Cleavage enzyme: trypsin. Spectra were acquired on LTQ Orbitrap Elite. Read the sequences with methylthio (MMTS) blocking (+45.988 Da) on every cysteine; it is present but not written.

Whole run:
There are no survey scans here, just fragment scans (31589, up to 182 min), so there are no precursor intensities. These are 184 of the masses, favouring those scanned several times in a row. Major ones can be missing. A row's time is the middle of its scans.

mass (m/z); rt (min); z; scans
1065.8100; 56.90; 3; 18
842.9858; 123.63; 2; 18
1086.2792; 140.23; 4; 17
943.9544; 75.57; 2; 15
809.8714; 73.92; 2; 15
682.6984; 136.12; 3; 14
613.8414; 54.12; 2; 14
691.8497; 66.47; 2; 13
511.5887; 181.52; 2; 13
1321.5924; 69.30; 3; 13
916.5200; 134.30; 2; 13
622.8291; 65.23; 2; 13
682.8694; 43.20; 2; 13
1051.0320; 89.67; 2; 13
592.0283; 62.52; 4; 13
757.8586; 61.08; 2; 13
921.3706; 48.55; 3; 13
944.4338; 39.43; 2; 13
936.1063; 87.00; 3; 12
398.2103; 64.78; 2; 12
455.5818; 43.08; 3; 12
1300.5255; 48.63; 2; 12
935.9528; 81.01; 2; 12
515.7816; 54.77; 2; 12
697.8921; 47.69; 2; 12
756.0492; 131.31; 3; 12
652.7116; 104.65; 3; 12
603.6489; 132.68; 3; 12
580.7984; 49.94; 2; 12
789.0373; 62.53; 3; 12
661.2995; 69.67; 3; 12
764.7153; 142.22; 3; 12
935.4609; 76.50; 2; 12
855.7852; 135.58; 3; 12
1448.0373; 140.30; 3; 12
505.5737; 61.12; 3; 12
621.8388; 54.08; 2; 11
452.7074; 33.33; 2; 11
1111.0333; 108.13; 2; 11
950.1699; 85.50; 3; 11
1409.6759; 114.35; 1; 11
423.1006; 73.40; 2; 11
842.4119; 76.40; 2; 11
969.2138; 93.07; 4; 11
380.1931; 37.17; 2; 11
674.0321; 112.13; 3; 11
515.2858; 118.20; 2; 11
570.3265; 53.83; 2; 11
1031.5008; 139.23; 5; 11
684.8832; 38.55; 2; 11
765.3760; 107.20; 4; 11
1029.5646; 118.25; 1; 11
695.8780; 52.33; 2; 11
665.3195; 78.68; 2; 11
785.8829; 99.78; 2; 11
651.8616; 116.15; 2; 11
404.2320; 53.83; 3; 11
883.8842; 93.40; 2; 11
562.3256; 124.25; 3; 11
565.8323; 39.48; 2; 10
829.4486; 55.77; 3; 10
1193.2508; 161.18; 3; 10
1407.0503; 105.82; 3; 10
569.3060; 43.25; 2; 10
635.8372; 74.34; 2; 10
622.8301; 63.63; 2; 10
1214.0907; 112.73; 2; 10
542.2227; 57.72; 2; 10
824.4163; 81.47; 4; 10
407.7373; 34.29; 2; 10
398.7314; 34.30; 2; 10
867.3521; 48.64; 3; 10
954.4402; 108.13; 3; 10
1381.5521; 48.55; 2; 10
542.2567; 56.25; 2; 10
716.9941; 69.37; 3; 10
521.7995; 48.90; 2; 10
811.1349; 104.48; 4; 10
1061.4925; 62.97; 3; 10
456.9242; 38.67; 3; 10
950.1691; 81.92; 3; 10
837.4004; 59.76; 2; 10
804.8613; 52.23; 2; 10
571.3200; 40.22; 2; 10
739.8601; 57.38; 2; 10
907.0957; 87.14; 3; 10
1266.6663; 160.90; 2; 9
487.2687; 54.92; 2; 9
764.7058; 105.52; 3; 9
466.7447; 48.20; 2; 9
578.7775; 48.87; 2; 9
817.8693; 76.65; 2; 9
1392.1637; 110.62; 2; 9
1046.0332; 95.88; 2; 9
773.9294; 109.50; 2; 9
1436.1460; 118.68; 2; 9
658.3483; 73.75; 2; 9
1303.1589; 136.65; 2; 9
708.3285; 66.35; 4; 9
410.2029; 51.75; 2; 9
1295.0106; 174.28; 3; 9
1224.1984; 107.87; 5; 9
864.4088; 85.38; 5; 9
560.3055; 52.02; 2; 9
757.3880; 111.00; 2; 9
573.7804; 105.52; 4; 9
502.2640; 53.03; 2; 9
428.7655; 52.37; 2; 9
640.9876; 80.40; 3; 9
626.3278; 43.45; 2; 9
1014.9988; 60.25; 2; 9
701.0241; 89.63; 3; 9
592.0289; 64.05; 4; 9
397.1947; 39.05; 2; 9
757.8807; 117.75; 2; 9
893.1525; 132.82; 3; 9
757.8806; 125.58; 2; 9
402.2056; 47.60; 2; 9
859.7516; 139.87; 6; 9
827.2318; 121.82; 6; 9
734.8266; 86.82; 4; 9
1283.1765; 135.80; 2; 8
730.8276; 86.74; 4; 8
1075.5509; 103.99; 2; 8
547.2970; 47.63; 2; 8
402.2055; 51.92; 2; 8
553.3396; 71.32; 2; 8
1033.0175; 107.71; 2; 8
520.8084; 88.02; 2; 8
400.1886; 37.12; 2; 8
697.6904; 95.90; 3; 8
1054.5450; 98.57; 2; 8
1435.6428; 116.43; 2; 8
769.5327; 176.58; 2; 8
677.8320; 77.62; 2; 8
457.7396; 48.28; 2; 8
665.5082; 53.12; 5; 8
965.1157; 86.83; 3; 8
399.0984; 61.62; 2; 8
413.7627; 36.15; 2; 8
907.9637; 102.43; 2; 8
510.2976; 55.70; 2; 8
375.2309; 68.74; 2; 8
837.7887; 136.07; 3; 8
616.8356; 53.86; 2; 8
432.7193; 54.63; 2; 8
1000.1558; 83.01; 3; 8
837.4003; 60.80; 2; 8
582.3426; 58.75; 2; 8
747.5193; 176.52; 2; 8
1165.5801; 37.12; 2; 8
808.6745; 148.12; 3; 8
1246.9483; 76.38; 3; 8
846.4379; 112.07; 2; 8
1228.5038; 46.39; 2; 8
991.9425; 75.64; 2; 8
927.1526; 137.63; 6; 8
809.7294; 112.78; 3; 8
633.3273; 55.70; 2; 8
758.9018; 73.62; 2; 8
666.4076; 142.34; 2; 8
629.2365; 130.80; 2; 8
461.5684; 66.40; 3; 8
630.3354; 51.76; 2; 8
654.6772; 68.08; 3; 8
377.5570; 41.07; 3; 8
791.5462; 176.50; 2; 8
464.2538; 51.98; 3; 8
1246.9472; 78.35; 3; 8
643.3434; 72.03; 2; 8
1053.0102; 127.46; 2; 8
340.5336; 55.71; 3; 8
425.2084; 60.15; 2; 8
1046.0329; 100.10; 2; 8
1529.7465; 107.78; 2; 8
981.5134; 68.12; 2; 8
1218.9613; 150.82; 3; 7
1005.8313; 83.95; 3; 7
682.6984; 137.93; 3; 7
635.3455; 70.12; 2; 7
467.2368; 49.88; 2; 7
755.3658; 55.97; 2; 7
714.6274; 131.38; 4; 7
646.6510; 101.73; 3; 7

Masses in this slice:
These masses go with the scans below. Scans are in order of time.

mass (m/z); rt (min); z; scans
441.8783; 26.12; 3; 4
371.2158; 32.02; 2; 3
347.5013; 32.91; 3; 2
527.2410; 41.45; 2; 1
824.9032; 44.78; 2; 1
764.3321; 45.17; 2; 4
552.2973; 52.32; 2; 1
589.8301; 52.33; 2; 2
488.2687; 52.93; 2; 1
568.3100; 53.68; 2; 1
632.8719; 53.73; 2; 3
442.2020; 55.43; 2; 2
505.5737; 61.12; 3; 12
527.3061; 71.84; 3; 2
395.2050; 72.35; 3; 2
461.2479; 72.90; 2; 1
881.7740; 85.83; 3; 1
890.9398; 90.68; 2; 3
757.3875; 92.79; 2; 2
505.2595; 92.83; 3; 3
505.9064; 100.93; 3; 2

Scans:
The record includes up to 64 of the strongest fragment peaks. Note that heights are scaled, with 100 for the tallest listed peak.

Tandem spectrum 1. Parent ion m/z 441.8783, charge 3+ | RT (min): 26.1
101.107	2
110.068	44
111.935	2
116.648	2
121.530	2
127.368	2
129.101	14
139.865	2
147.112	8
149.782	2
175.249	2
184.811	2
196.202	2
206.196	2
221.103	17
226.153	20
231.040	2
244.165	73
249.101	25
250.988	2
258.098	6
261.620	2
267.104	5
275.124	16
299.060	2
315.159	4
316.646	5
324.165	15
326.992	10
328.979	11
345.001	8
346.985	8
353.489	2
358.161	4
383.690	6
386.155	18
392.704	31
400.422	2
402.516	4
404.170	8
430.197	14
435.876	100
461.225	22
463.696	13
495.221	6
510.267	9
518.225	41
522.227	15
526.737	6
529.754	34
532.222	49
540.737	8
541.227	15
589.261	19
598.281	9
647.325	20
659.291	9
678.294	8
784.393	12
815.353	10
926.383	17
Fragment ions:
101.107 imm. K
129.101 y1-18
147.112 y1
226.153 y2-18
244.165 y2
249.101 b2-17
261.620 b4-18^2+
275.124 internal HH
315.159 y5-18^2+
324.165 y5^2+
383.690 y6-18^2+
386.155 b3-17
404.170 internal HHE
435.876 prec-18^3+
461.225 y7^2+
463.696 b7-17^2+
510.267 y4
522.227 b4-18
529.754 y8^2+
532.222 b8-17^2+
540.737 b8^2+
541.227 internal HHHE
589.261 b9^2+
598.281 y9^2+
647.325 y5
659.291 b5-18
784.393 y6
926.383 b7-17
Possible identities:
  QHHHHHEHPK: confident, 99%

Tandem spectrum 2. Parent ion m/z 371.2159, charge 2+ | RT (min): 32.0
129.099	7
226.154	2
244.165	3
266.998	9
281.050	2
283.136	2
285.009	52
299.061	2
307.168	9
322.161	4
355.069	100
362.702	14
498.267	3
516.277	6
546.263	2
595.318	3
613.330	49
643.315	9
Fragment ions:
226.154 b2
244.165 y2
307.168 y6^2+
362.702 prec-17^2+
498.267 b5
516.277 y5
595.318 b6
613.330 y6
Possible identities:
  KPGQSPK: fairly confident, 95%

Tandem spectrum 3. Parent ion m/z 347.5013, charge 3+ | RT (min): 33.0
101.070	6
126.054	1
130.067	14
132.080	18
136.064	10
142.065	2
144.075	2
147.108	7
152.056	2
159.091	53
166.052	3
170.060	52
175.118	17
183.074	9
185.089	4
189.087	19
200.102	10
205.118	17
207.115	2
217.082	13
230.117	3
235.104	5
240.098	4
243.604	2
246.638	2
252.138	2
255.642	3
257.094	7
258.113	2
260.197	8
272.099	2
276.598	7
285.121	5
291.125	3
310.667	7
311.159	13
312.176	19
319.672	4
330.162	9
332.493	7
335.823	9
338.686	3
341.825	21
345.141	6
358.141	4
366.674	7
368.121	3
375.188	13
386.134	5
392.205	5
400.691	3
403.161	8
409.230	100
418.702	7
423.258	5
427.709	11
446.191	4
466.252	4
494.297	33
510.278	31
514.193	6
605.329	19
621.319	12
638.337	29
Fragment ions:
101.070 imm. Q
159.091 imm. W
175.118 y1
189.087 internal SE-28
205.118 y3^2+
217.082 internal SE
246.638 y4-18^2+
255.642 y4^2+
310.667 y5-18^2+
311.159 y5-17^2+
312.176 y2
319.672 y5^2+
341.825 prec-17^3+
345.141 internal SEQ
375.188 y6-18^2+
392.205 y3-17
403.161 b3
409.230 y3
418.702 y7-18^2+
427.709 y7^2+
446.191 internal SEQT
510.278 y4
514.193 b4-17
638.337 y5
Possible identities:
  WSEQTPHR: confident, 99%

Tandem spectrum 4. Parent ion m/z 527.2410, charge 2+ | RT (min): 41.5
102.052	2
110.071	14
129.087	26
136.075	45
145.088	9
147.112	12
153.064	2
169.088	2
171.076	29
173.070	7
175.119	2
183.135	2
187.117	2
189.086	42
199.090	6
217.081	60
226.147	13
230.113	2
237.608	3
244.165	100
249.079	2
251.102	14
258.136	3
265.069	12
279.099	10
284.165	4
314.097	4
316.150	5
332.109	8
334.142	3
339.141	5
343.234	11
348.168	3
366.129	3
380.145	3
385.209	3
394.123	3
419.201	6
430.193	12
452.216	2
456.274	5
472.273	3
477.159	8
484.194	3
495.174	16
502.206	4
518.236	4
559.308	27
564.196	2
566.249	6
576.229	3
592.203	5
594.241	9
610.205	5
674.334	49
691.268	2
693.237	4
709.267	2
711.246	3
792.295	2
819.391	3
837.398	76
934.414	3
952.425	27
Fragment ions:
136.075 imm. Y
147.112 y1
189.086 a2
217.081 b2
244.165 y2
251.102 internal DY-28
279.099 internal DY
314.097 internal DSE-18
316.150 internal SEV
332.109 internal DSE
343.234 y3
366.129 internal YDS
380.145 b3
394.123 internal DYD
419.201 y7^2+
472.273 y4
477.159 b4-18
495.174 b4
518.236 prec-18^2+
559.308 y5
564.196 b5-18
674.334 y6
693.237 b6-18
711.246 b6
819.391 y7-18
837.398 y7
934.414 y8-18
952.425 y8
Possible identities:
  TDYDSEVPK: confident, 99%

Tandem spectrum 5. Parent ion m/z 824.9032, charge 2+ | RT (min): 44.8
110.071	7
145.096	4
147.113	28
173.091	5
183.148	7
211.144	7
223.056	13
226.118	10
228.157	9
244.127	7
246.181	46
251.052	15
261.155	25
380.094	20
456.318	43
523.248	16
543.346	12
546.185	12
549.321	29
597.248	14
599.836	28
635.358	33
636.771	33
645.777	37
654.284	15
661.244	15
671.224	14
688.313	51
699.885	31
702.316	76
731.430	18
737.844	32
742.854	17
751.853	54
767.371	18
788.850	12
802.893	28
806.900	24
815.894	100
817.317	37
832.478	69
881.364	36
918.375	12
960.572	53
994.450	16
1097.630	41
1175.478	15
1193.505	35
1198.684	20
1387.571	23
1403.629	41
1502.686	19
Fragment ions:
110.071 imm. H
145.096 internal AT-28
147.113 y1
173.091 internal AT
183.148 internal PI-28
211.144 internal PI
223.056 a2
246.181 y2
251.052 b2
380.094 b3
456.318 y4
543.346 y5
549.321 y10^2+
597.248 b11^2+
599.836 y11^2+
635.358 y12^2+
636.771 b12-18^2+
645.777 b12^2+
671.224 b6-18
699.885 y13^2+
702.316 b13^2+
731.430 y7
742.854 b14-18^2+
751.853 b14^2+
815.894 prec-18^2+
832.478 y8
918.375 b8
960.572 y9
1097.630 y10
1175.478 b11-18
1193.505 b11
1198.684 y11
1403.629 b13
1502.686 b14
Possible identities:
  TCEATHKTSTSPIVK: confident, 99%

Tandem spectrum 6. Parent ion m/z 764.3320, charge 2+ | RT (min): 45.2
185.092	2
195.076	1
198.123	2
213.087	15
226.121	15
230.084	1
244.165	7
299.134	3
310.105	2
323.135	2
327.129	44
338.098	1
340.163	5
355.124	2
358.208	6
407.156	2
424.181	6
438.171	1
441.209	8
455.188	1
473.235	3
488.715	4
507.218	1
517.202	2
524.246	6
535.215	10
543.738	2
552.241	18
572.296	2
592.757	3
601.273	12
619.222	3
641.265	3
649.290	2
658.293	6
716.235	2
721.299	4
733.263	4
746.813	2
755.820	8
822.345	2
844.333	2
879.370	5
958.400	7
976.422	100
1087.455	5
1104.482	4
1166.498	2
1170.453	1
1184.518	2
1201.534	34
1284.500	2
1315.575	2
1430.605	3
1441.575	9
Fragment ions:
185.092 a2
195.076 b2-18
213.087 b2
244.165 y2
299.134 a3
310.105 b3-17
327.129 b3
340.163 internal NPQ
358.208 y3
407.156 b4-17
424.181 b4
455.188 internal DNPQ
473.235 y4
488.715 y9^2+
524.246 a5
535.215 b5-17
543.738 y10-18^2+
552.241 b5
592.757 y11-17^2+
601.273 y11^2+
619.222 internal PGTCVD
649.290 b6
658.293 y12^2+
721.299 y6
755.820 prec-17^2+
822.345 y7
879.370 y8
976.422 y9
1087.455 y10-17
1104.482 y10
1170.453 b11
1201.534 y11
1284.500 b12
1315.575 y12
1430.605 y13
Possible identities:
  PDNPQPGTCVDNPK: confident, 99%

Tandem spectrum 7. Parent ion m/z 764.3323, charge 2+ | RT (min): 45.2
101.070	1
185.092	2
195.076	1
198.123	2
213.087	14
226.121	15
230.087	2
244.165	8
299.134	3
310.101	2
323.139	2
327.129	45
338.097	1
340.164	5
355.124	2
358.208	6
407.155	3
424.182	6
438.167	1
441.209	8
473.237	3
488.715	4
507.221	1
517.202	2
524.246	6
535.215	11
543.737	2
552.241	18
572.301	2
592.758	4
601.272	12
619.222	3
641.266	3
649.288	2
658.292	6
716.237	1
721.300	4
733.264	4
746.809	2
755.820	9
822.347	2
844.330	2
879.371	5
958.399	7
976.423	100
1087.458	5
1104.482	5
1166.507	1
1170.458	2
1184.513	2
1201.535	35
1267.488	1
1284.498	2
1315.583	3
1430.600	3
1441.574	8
Same precursor as scan 6 and at about the same time. Shared peaks include that scan's y9, y9^2+, y10, y11, y11^2+, y12, y12^2+ and y13.
Fragment ions:
101.070 imm. Q
185.092 a2
195.076 b2-18
213.087 b2
244.165 y2
299.134 a3
310.101 b3-17
327.129 b3
340.164 internal NPQ
358.208 y3
407.155 b4-17
424.182 b4
473.237 y4
488.715 y9^2+
524.246 a5
535.215 b5-17
543.737 y10-18^2+
552.241 b5
572.301 y5
592.758 y11-17^2+
601.272 y11^2+
619.222 internal PGTCVD
649.288 b6
658.292 y12^2+
721.300 y6
755.820 prec-17^2+
822.347 y7
879.371 y8
976.423 y9
1087.458 y10-17
1104.482 y10
1170.458 b11
1184.513 y11-17
1201.535 y11
1284.498 b12
1315.583 y12
1430.600 y13
Possible identities:
  PDNPQPGTCVDNPK: confident, 99%

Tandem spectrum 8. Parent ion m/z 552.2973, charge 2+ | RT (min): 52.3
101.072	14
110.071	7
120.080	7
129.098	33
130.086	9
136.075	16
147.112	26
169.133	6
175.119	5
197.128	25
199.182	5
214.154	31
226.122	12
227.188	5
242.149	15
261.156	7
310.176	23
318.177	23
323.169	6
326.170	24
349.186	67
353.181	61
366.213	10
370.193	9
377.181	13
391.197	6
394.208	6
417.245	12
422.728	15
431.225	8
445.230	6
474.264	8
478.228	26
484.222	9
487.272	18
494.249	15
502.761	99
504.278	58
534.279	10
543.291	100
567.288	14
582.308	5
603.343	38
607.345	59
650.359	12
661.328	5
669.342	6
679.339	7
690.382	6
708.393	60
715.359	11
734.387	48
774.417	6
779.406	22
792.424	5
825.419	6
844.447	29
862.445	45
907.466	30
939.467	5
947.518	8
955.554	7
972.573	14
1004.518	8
Fragment ions:
101.072 a1
130.086 y1-17
147.112 y1
214.154 a2
242.149 b2
261.156 y2
318.177 y3
353.181 b3-17
417.245 y4
484.222 b4-17
504.278 y5
543.291 prec-18^2+
582.308 b5-18
603.343 y6
669.342 b6-18
734.387 y7
862.445 y8
939.467 b9-18
Possible identities:
  QLQMVSVGNK: confident, 99%

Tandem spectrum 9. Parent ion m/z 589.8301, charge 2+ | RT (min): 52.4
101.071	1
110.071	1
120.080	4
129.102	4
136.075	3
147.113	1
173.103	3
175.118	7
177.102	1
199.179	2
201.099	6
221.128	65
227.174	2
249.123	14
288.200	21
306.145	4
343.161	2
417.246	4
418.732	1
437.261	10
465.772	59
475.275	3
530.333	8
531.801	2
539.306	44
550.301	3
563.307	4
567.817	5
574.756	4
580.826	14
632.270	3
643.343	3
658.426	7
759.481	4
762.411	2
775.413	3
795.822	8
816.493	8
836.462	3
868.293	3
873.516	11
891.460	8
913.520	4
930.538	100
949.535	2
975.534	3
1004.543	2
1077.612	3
Fragment ions:
120.080 imm. F
175.118 y1
221.128 a2
249.123 b2
288.200 y2
306.145 b3
437.261 y8^2+
465.772 y9^2+
539.306 y10^2+
580.826 prec-18^2+
873.516 y8
891.460 b9
930.538 y9
1004.543 b10
1077.612 y10
Possible identities:
  TFGAGTKLDLR: fairly confident, 95%

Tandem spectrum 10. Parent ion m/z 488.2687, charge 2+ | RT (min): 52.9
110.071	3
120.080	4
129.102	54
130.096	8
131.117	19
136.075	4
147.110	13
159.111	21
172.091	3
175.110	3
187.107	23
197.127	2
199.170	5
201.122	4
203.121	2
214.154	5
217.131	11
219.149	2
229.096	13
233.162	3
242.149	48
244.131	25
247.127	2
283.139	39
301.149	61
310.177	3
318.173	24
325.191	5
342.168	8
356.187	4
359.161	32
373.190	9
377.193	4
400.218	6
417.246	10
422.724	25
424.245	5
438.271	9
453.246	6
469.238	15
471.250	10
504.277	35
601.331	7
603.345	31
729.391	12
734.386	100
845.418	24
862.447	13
Compared with scan 8, this peptide measures about 128.06 Da lighter. The peaks in common include scan 8's y1, y3, y4, y5, y6, y7 and y8.
Fragment ions:
129.102 y1-18
147.110 y1
159.111 internal VS-28
187.107 internal VS
214.154 a2
242.149 b2
244.131 y2-17
301.149 y3-17
318.173 y3
373.190 b3
400.218 y4-17
417.246 y4
422.724 y8-18^2+
504.277 y5
603.345 y6
734.386 y7
845.418 y8-17
862.447 y8
Possible identities:
  LQMVSVGNK: confident, 99%

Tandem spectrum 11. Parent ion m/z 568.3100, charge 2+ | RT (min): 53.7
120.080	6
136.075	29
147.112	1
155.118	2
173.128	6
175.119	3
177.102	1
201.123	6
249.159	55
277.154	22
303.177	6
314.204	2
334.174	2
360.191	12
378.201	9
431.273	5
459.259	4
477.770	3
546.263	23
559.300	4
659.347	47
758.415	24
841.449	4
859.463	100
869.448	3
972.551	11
Fragment ions:
136.075 imm. Y
173.128 internal TV-28
175.119 y1
201.123 internal TV
249.159 a2
277.154 b2
303.177 y2
360.191 b3-18
378.201 b3
459.259 b4-18
477.770 y8-18^2+
546.263 y4
559.300 prec-18^2+
659.347 y5
758.415 y6
841.449 y7-18
859.463 y7
972.551 y8
Possible identities:
  YLTVINEQR: confident, 99%

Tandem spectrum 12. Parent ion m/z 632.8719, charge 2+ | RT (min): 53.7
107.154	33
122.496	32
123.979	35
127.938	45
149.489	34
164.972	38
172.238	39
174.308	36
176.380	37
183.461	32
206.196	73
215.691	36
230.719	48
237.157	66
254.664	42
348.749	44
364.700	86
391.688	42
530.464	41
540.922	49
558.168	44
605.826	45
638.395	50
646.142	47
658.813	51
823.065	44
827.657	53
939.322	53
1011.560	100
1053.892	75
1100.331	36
Fragment ions: -
Possible identities: no peptide assigned

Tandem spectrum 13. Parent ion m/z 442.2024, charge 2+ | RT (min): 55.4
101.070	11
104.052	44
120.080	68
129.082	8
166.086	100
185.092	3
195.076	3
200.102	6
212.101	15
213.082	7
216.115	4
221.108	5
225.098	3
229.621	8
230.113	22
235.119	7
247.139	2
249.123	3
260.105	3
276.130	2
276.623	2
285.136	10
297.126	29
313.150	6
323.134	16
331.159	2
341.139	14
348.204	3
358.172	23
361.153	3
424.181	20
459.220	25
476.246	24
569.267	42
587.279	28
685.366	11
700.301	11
Fragment ions:
101.070 a1
104.052 imm. M
120.080 imm. F
166.086 y1
212.101 b2-18
230.113 b2
260.105 internal QM
297.126 y2
313.150 internal TQT-18
331.159 internal TQT
358.172 b3
361.153 internal TQM
459.220 b4
569.267 b5-18
587.279 b5
700.301 b6-18
Possible identities:
  QTQTQMF: fairly confident, 95%

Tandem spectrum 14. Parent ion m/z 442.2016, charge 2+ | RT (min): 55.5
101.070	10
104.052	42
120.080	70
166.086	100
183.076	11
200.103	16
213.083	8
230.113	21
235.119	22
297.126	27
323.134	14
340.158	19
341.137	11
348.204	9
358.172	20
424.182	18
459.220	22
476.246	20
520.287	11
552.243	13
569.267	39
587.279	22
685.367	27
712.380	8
Same precursor as scan 13 and at about the same time. Shared peaks include scan 13's b2, b3, b4, b5, y1 and y2.
Fragment ions:
101.070 a1
104.052 imm. M
120.080 imm. F
166.086 y1
213.083 b2-17
230.113 b2
297.126 y2
340.158 b3-18
358.172 b3
459.220 b4
569.267 b5-18
587.279 b5
Possible identities:
  QTQTQMF: confident, 99%

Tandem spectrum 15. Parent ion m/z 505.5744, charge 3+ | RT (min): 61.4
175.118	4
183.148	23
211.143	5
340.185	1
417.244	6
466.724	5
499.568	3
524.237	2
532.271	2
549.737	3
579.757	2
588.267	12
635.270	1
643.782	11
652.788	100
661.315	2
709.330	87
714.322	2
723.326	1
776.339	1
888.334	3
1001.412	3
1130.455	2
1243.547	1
Fragment ions:
175.118 y1
183.148 a2
211.143 b2
340.185 b3
417.244 y3
466.724 y7^2+
499.568 prec-18^3+
524.237 y8^2+
532.271 y4
549.737 b9^2+
579.757 y9-17^2+
588.267 y9^2+
643.782 y10-18^2+
652.788 y10^2+
661.315 y5
709.330 y11^2+
776.339 y6
Possible identities:
  PIEQDRDEDLER: confident, 99%

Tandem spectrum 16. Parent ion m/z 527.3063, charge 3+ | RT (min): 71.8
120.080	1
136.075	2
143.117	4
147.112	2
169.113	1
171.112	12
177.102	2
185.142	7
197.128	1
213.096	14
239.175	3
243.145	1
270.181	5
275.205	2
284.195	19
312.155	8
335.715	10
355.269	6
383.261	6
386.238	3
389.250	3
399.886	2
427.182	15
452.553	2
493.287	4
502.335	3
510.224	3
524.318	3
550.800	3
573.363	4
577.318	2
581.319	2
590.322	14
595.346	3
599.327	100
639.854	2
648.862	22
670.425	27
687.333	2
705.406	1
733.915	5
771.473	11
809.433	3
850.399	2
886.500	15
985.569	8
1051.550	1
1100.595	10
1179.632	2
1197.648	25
Fragment ions:
143.117 a2
147.112 y1
171.112 b2
197.128 internal VP
243.145 internal NK
270.181 internal GIV
275.205 y2
284.195 b3
355.269 a4
383.261 b4
389.250 y3
550.800 y10^2+
590.322 y11-18^2+
599.327 y11^2+
639.854 y12-18^2+
648.862 y12^2+
705.406 y13^2+
733.915 y14^2+
1100.595 y10
1179.632 y11-18
1197.648 y11
Possible identities:
  LGIVPEVDTPAVNKK: confident, 99%

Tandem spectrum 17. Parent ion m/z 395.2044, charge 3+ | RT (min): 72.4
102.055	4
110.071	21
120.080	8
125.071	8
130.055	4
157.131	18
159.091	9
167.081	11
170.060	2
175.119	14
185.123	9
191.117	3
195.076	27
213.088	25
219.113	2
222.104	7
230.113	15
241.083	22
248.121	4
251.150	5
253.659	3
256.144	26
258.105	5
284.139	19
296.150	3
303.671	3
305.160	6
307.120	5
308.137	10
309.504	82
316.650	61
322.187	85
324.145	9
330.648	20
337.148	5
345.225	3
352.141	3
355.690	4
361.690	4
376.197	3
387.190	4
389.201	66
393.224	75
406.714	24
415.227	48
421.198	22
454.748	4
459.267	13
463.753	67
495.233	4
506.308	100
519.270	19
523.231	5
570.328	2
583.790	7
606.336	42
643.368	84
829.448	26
Fragment ions:
102.055 imm. E
110.071 imm. H
120.080 imm. F
159.091 imm. W
175.119 y1
191.117 internal AF-28
219.113 internal AF
230.113 a2
241.083 b2-17
251.150 internal HL
253.659 y4^2+
256.144 internal PW-28
258.105 b2
284.139 internal PW
296.150 internal WH-28
305.160 y2-17
309.504 y7^3+
322.187 y2
324.145 internal WH
330.648 b5-18^2+
337.148 b3-18
376.197 y3-17
387.190 b6-18^2+
389.201 prec-18^3+
393.224 y3
406.714 y6-17^2+
415.227 y6^2+
421.198 internal PWH
463.753 y7^2+
506.308 y4
519.270 y8-18^2+
523.231 b4-18
643.368 y5
829.448 y6
Possible identities:
  QEPWHLAFR: confident, 99%

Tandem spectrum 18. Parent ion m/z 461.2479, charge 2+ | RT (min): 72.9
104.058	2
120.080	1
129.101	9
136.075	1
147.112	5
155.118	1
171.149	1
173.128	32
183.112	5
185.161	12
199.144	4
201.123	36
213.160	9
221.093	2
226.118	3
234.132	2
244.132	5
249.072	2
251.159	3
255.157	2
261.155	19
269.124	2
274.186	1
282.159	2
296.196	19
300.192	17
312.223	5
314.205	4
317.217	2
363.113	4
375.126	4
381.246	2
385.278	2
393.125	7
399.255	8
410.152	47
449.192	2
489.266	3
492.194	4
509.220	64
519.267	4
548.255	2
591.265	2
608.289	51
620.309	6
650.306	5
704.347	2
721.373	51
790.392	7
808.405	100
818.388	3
Fragment ions:
129.101 y1-18
147.112 y1
171.149 internal VV-28
173.128 a2
183.112 b2-18
199.144 internal VV
201.123 b2
213.160 internal LV
244.132 y2-17
249.072 internal VC
261.155 y2
296.196 b3-18
300.192 internal SLV
314.205 b3
363.113 internal VCN
393.125 y3-17
410.152 y3
492.194 y4-17
509.220 y4
591.265 y5-17
608.289 y5
704.347 y6-17
721.373 y6
790.392 y7-18
808.405 y7
Possible identities:
  ISLVVCNK: confident, 99%

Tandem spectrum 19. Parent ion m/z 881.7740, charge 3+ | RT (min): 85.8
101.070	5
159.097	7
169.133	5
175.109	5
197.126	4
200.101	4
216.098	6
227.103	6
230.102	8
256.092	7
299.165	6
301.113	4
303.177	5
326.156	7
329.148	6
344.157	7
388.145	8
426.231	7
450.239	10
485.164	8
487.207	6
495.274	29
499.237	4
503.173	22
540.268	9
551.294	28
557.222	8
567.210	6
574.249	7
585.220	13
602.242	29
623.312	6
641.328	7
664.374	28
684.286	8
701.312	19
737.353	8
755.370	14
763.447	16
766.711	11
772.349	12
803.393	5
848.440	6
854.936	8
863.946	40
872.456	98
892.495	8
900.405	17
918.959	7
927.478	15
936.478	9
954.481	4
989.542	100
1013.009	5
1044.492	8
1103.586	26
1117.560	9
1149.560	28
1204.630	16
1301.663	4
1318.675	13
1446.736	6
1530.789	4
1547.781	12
Fragment ions:
101.070 imm. Q
216.098 internal NT
227.103 internal PE
256.092 b3-18
301.113 internal AND
303.177 y2
329.148 internal NDV
344.157 internal TQN
388.145 b4
426.231 internal QPVT
485.164 b5-18
495.274 y8^2+
503.173 b5
551.294 y4
574.249 a6
585.220 b6-17
602.242 b6
641.328 internal PVTQNT
664.374 y5
684.286 b7-17
701.312 b7
763.447 y6
772.349 b8
863.946 y15-17^2+
872.456 y15^2+
892.495 y7
900.405 b9
927.478 y16-18^2+
936.478 y16^2+
989.542 y8
1103.586 y9
1204.630 y10
1318.675 y11
1446.736 y12
1547.781 y13
Possible identities:
  DSANDVVAQPVTQNTNPEVITFQR: confident, 99%

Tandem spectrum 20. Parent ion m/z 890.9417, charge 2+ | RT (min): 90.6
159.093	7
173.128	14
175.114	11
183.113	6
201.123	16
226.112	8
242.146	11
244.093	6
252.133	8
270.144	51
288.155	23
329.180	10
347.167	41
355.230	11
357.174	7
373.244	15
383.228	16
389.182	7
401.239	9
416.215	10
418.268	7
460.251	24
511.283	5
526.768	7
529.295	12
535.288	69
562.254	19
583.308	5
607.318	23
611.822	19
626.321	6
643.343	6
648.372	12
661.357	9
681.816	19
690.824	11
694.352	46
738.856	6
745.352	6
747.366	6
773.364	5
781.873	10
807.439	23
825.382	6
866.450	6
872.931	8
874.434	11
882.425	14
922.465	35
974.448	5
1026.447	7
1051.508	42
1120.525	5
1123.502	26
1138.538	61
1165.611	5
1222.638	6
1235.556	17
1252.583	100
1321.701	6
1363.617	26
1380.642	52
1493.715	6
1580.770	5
Fragment ions: -
Possible identities: unassigned

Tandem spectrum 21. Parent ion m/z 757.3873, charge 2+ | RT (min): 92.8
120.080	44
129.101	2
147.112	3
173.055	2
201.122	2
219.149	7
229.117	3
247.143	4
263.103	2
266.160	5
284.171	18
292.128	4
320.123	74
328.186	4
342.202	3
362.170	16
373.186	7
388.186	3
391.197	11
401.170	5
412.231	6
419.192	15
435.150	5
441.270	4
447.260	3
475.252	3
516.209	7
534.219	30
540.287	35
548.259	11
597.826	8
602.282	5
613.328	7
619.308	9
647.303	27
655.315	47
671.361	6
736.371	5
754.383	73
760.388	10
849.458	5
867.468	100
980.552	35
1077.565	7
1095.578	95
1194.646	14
Fragment ions:
120.080 imm. F
129.101 y1-18
147.112 y1
173.055 b2
201.122 internal DI-28
219.149 internal FV-28
229.117 internal DI
247.143 internal FV
263.103 internal DF
266.160 y2-18
284.171 y2
292.128 a3
320.123 b3
328.186 internal VDI
342.202 internal DIL
362.170 internal DFV
391.197 a4
412.231 y3
419.192 b4
441.270 internal VDIL
475.252 internal FVDI
516.209 b5-18
534.219 b5
540.287 y5
597.826 y11^2+
619.308 a6
647.303 b6
655.315 y6
671.361 y12^2+
736.371 y7-18
754.383 y7
760.388 b7
849.458 y8-18
867.468 y8
980.552 y9
1077.565 y10-18
1095.578 y10
1194.646 y11
Possible identities:
  GDFVDILVDGAQHK: confident, 99%

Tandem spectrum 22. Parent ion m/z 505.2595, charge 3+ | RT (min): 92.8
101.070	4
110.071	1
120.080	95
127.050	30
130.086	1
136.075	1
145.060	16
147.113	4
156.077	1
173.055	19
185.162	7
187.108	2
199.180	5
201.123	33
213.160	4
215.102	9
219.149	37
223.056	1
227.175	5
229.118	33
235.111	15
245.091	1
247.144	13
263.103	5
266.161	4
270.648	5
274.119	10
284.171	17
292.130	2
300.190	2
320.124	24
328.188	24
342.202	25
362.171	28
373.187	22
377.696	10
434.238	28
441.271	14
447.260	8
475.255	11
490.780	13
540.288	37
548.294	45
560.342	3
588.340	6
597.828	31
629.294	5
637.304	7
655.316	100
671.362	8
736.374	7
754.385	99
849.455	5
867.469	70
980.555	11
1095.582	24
Same neutral mass as scan 21, in a different charge state and at about the same time. The peaks in common include scan 21's y5, y6, y7, y8, y9, y10, y11^2+ and y12^2+.
Fragment ions:
101.070 imm. Q
110.071 imm. H
120.080 imm. F
130.086 y1-17
145.060 a2
147.113 y1
173.055 b2
187.108 internal VD-28
199.180 internal IL-28
201.123 internal DI-28
213.160 internal LV
215.102 internal VD
219.149 internal FV-28
227.175 internal IL
229.118 internal DI
247.144 internal FV
263.103 internal DF
266.161 y2-18
270.648 y5^2+
284.171 y2
292.130 a3
320.124 b3
328.188 internal VDI
342.202 internal DIL
362.171 internal DFV
377.696 y7^2+
434.238 y8^2+
441.271 internal VDIL
475.255 internal FVDI
490.780 y9^2+
540.288 y5
548.294 y10^2+
597.828 y11^2+
629.294 b6-18
637.304 y6-18
655.316 y6
671.362 y12^2+
736.374 y7-18
754.385 y7
849.455 y8-18
867.469 y8
980.555 y9
1095.582 y10
Possible identities:
  GDFVDILVDGAQHK: confident, 99%

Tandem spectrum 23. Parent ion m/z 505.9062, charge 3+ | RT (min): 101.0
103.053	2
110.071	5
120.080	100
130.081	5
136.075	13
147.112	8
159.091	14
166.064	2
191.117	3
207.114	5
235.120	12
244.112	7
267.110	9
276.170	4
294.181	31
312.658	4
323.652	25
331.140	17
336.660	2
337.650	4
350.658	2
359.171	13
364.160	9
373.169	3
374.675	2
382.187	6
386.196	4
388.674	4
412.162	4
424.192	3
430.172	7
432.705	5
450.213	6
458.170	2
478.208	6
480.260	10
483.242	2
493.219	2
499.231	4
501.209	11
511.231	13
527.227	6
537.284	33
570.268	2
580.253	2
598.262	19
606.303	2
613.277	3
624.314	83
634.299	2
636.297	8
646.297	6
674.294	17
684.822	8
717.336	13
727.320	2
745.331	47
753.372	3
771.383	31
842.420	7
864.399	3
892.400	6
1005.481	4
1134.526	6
Fragment ions:
110.071 imm. H
120.080 imm. F
136.075 imm. Y
147.112 y1
159.091 imm. W
235.120 internal PH
267.110 internal HE
276.170 y2-18
294.181 y2
312.658 y5^2+
331.140 internal SGW
337.650 b5^2+
364.160 b6-18^2+
373.169 b6^2+
382.187 b3
386.196 y6^2+
412.162 internal HEY-18
430.172 internal HEY
478.208 internal FSGW
480.260 y3
493.219 b4-18
501.209 internal HEYA
511.231 b4
527.227 internal PHEY
537.284 y4
598.262 internal PHEYA
606.303 y5-18
624.314 y5
636.297 y10^2+
646.297 a5
674.294 b5
684.822 y11^2+
717.336 a6
727.320 b6-18
745.331 b6
753.372 y6-18
771.383 y6
842.420 y7
864.399 a7
892.400 b7
1005.481 y8
1134.526 y9
Possible identities:
  FPHEYAFSGWFK: confident, 99%

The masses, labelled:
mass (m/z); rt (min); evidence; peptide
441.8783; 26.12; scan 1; QHHHHHEHPK
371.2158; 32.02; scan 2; KPGQSPK
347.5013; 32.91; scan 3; WSEQTPHR
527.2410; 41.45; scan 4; TDYDSEVPK
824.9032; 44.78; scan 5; TCEATHKTSTSPIVK
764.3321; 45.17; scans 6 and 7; PDNPQPGTCVDNPK
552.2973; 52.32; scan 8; QLQMVSVGNK
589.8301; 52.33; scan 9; TFGAGTKLDLR
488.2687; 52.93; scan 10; LQMVSVGNK
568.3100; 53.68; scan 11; YLTVINEQR
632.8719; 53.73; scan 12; unassigned
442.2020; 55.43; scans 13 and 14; QTQTQMF
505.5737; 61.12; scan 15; PIEQDRDEDLER
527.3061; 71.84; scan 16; LGIVPEVDTPAVNKK
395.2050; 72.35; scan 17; QEPWHLAFR
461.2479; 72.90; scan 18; ISLVVCNK
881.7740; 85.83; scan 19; DSANDVVAQPVTQNTNPEVITFQR
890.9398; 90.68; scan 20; unassigned
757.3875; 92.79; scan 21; GDFVDILVDGAQHK
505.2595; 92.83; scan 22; GDFVDILVDGAQHK
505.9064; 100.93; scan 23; FPHEYAFSGWFK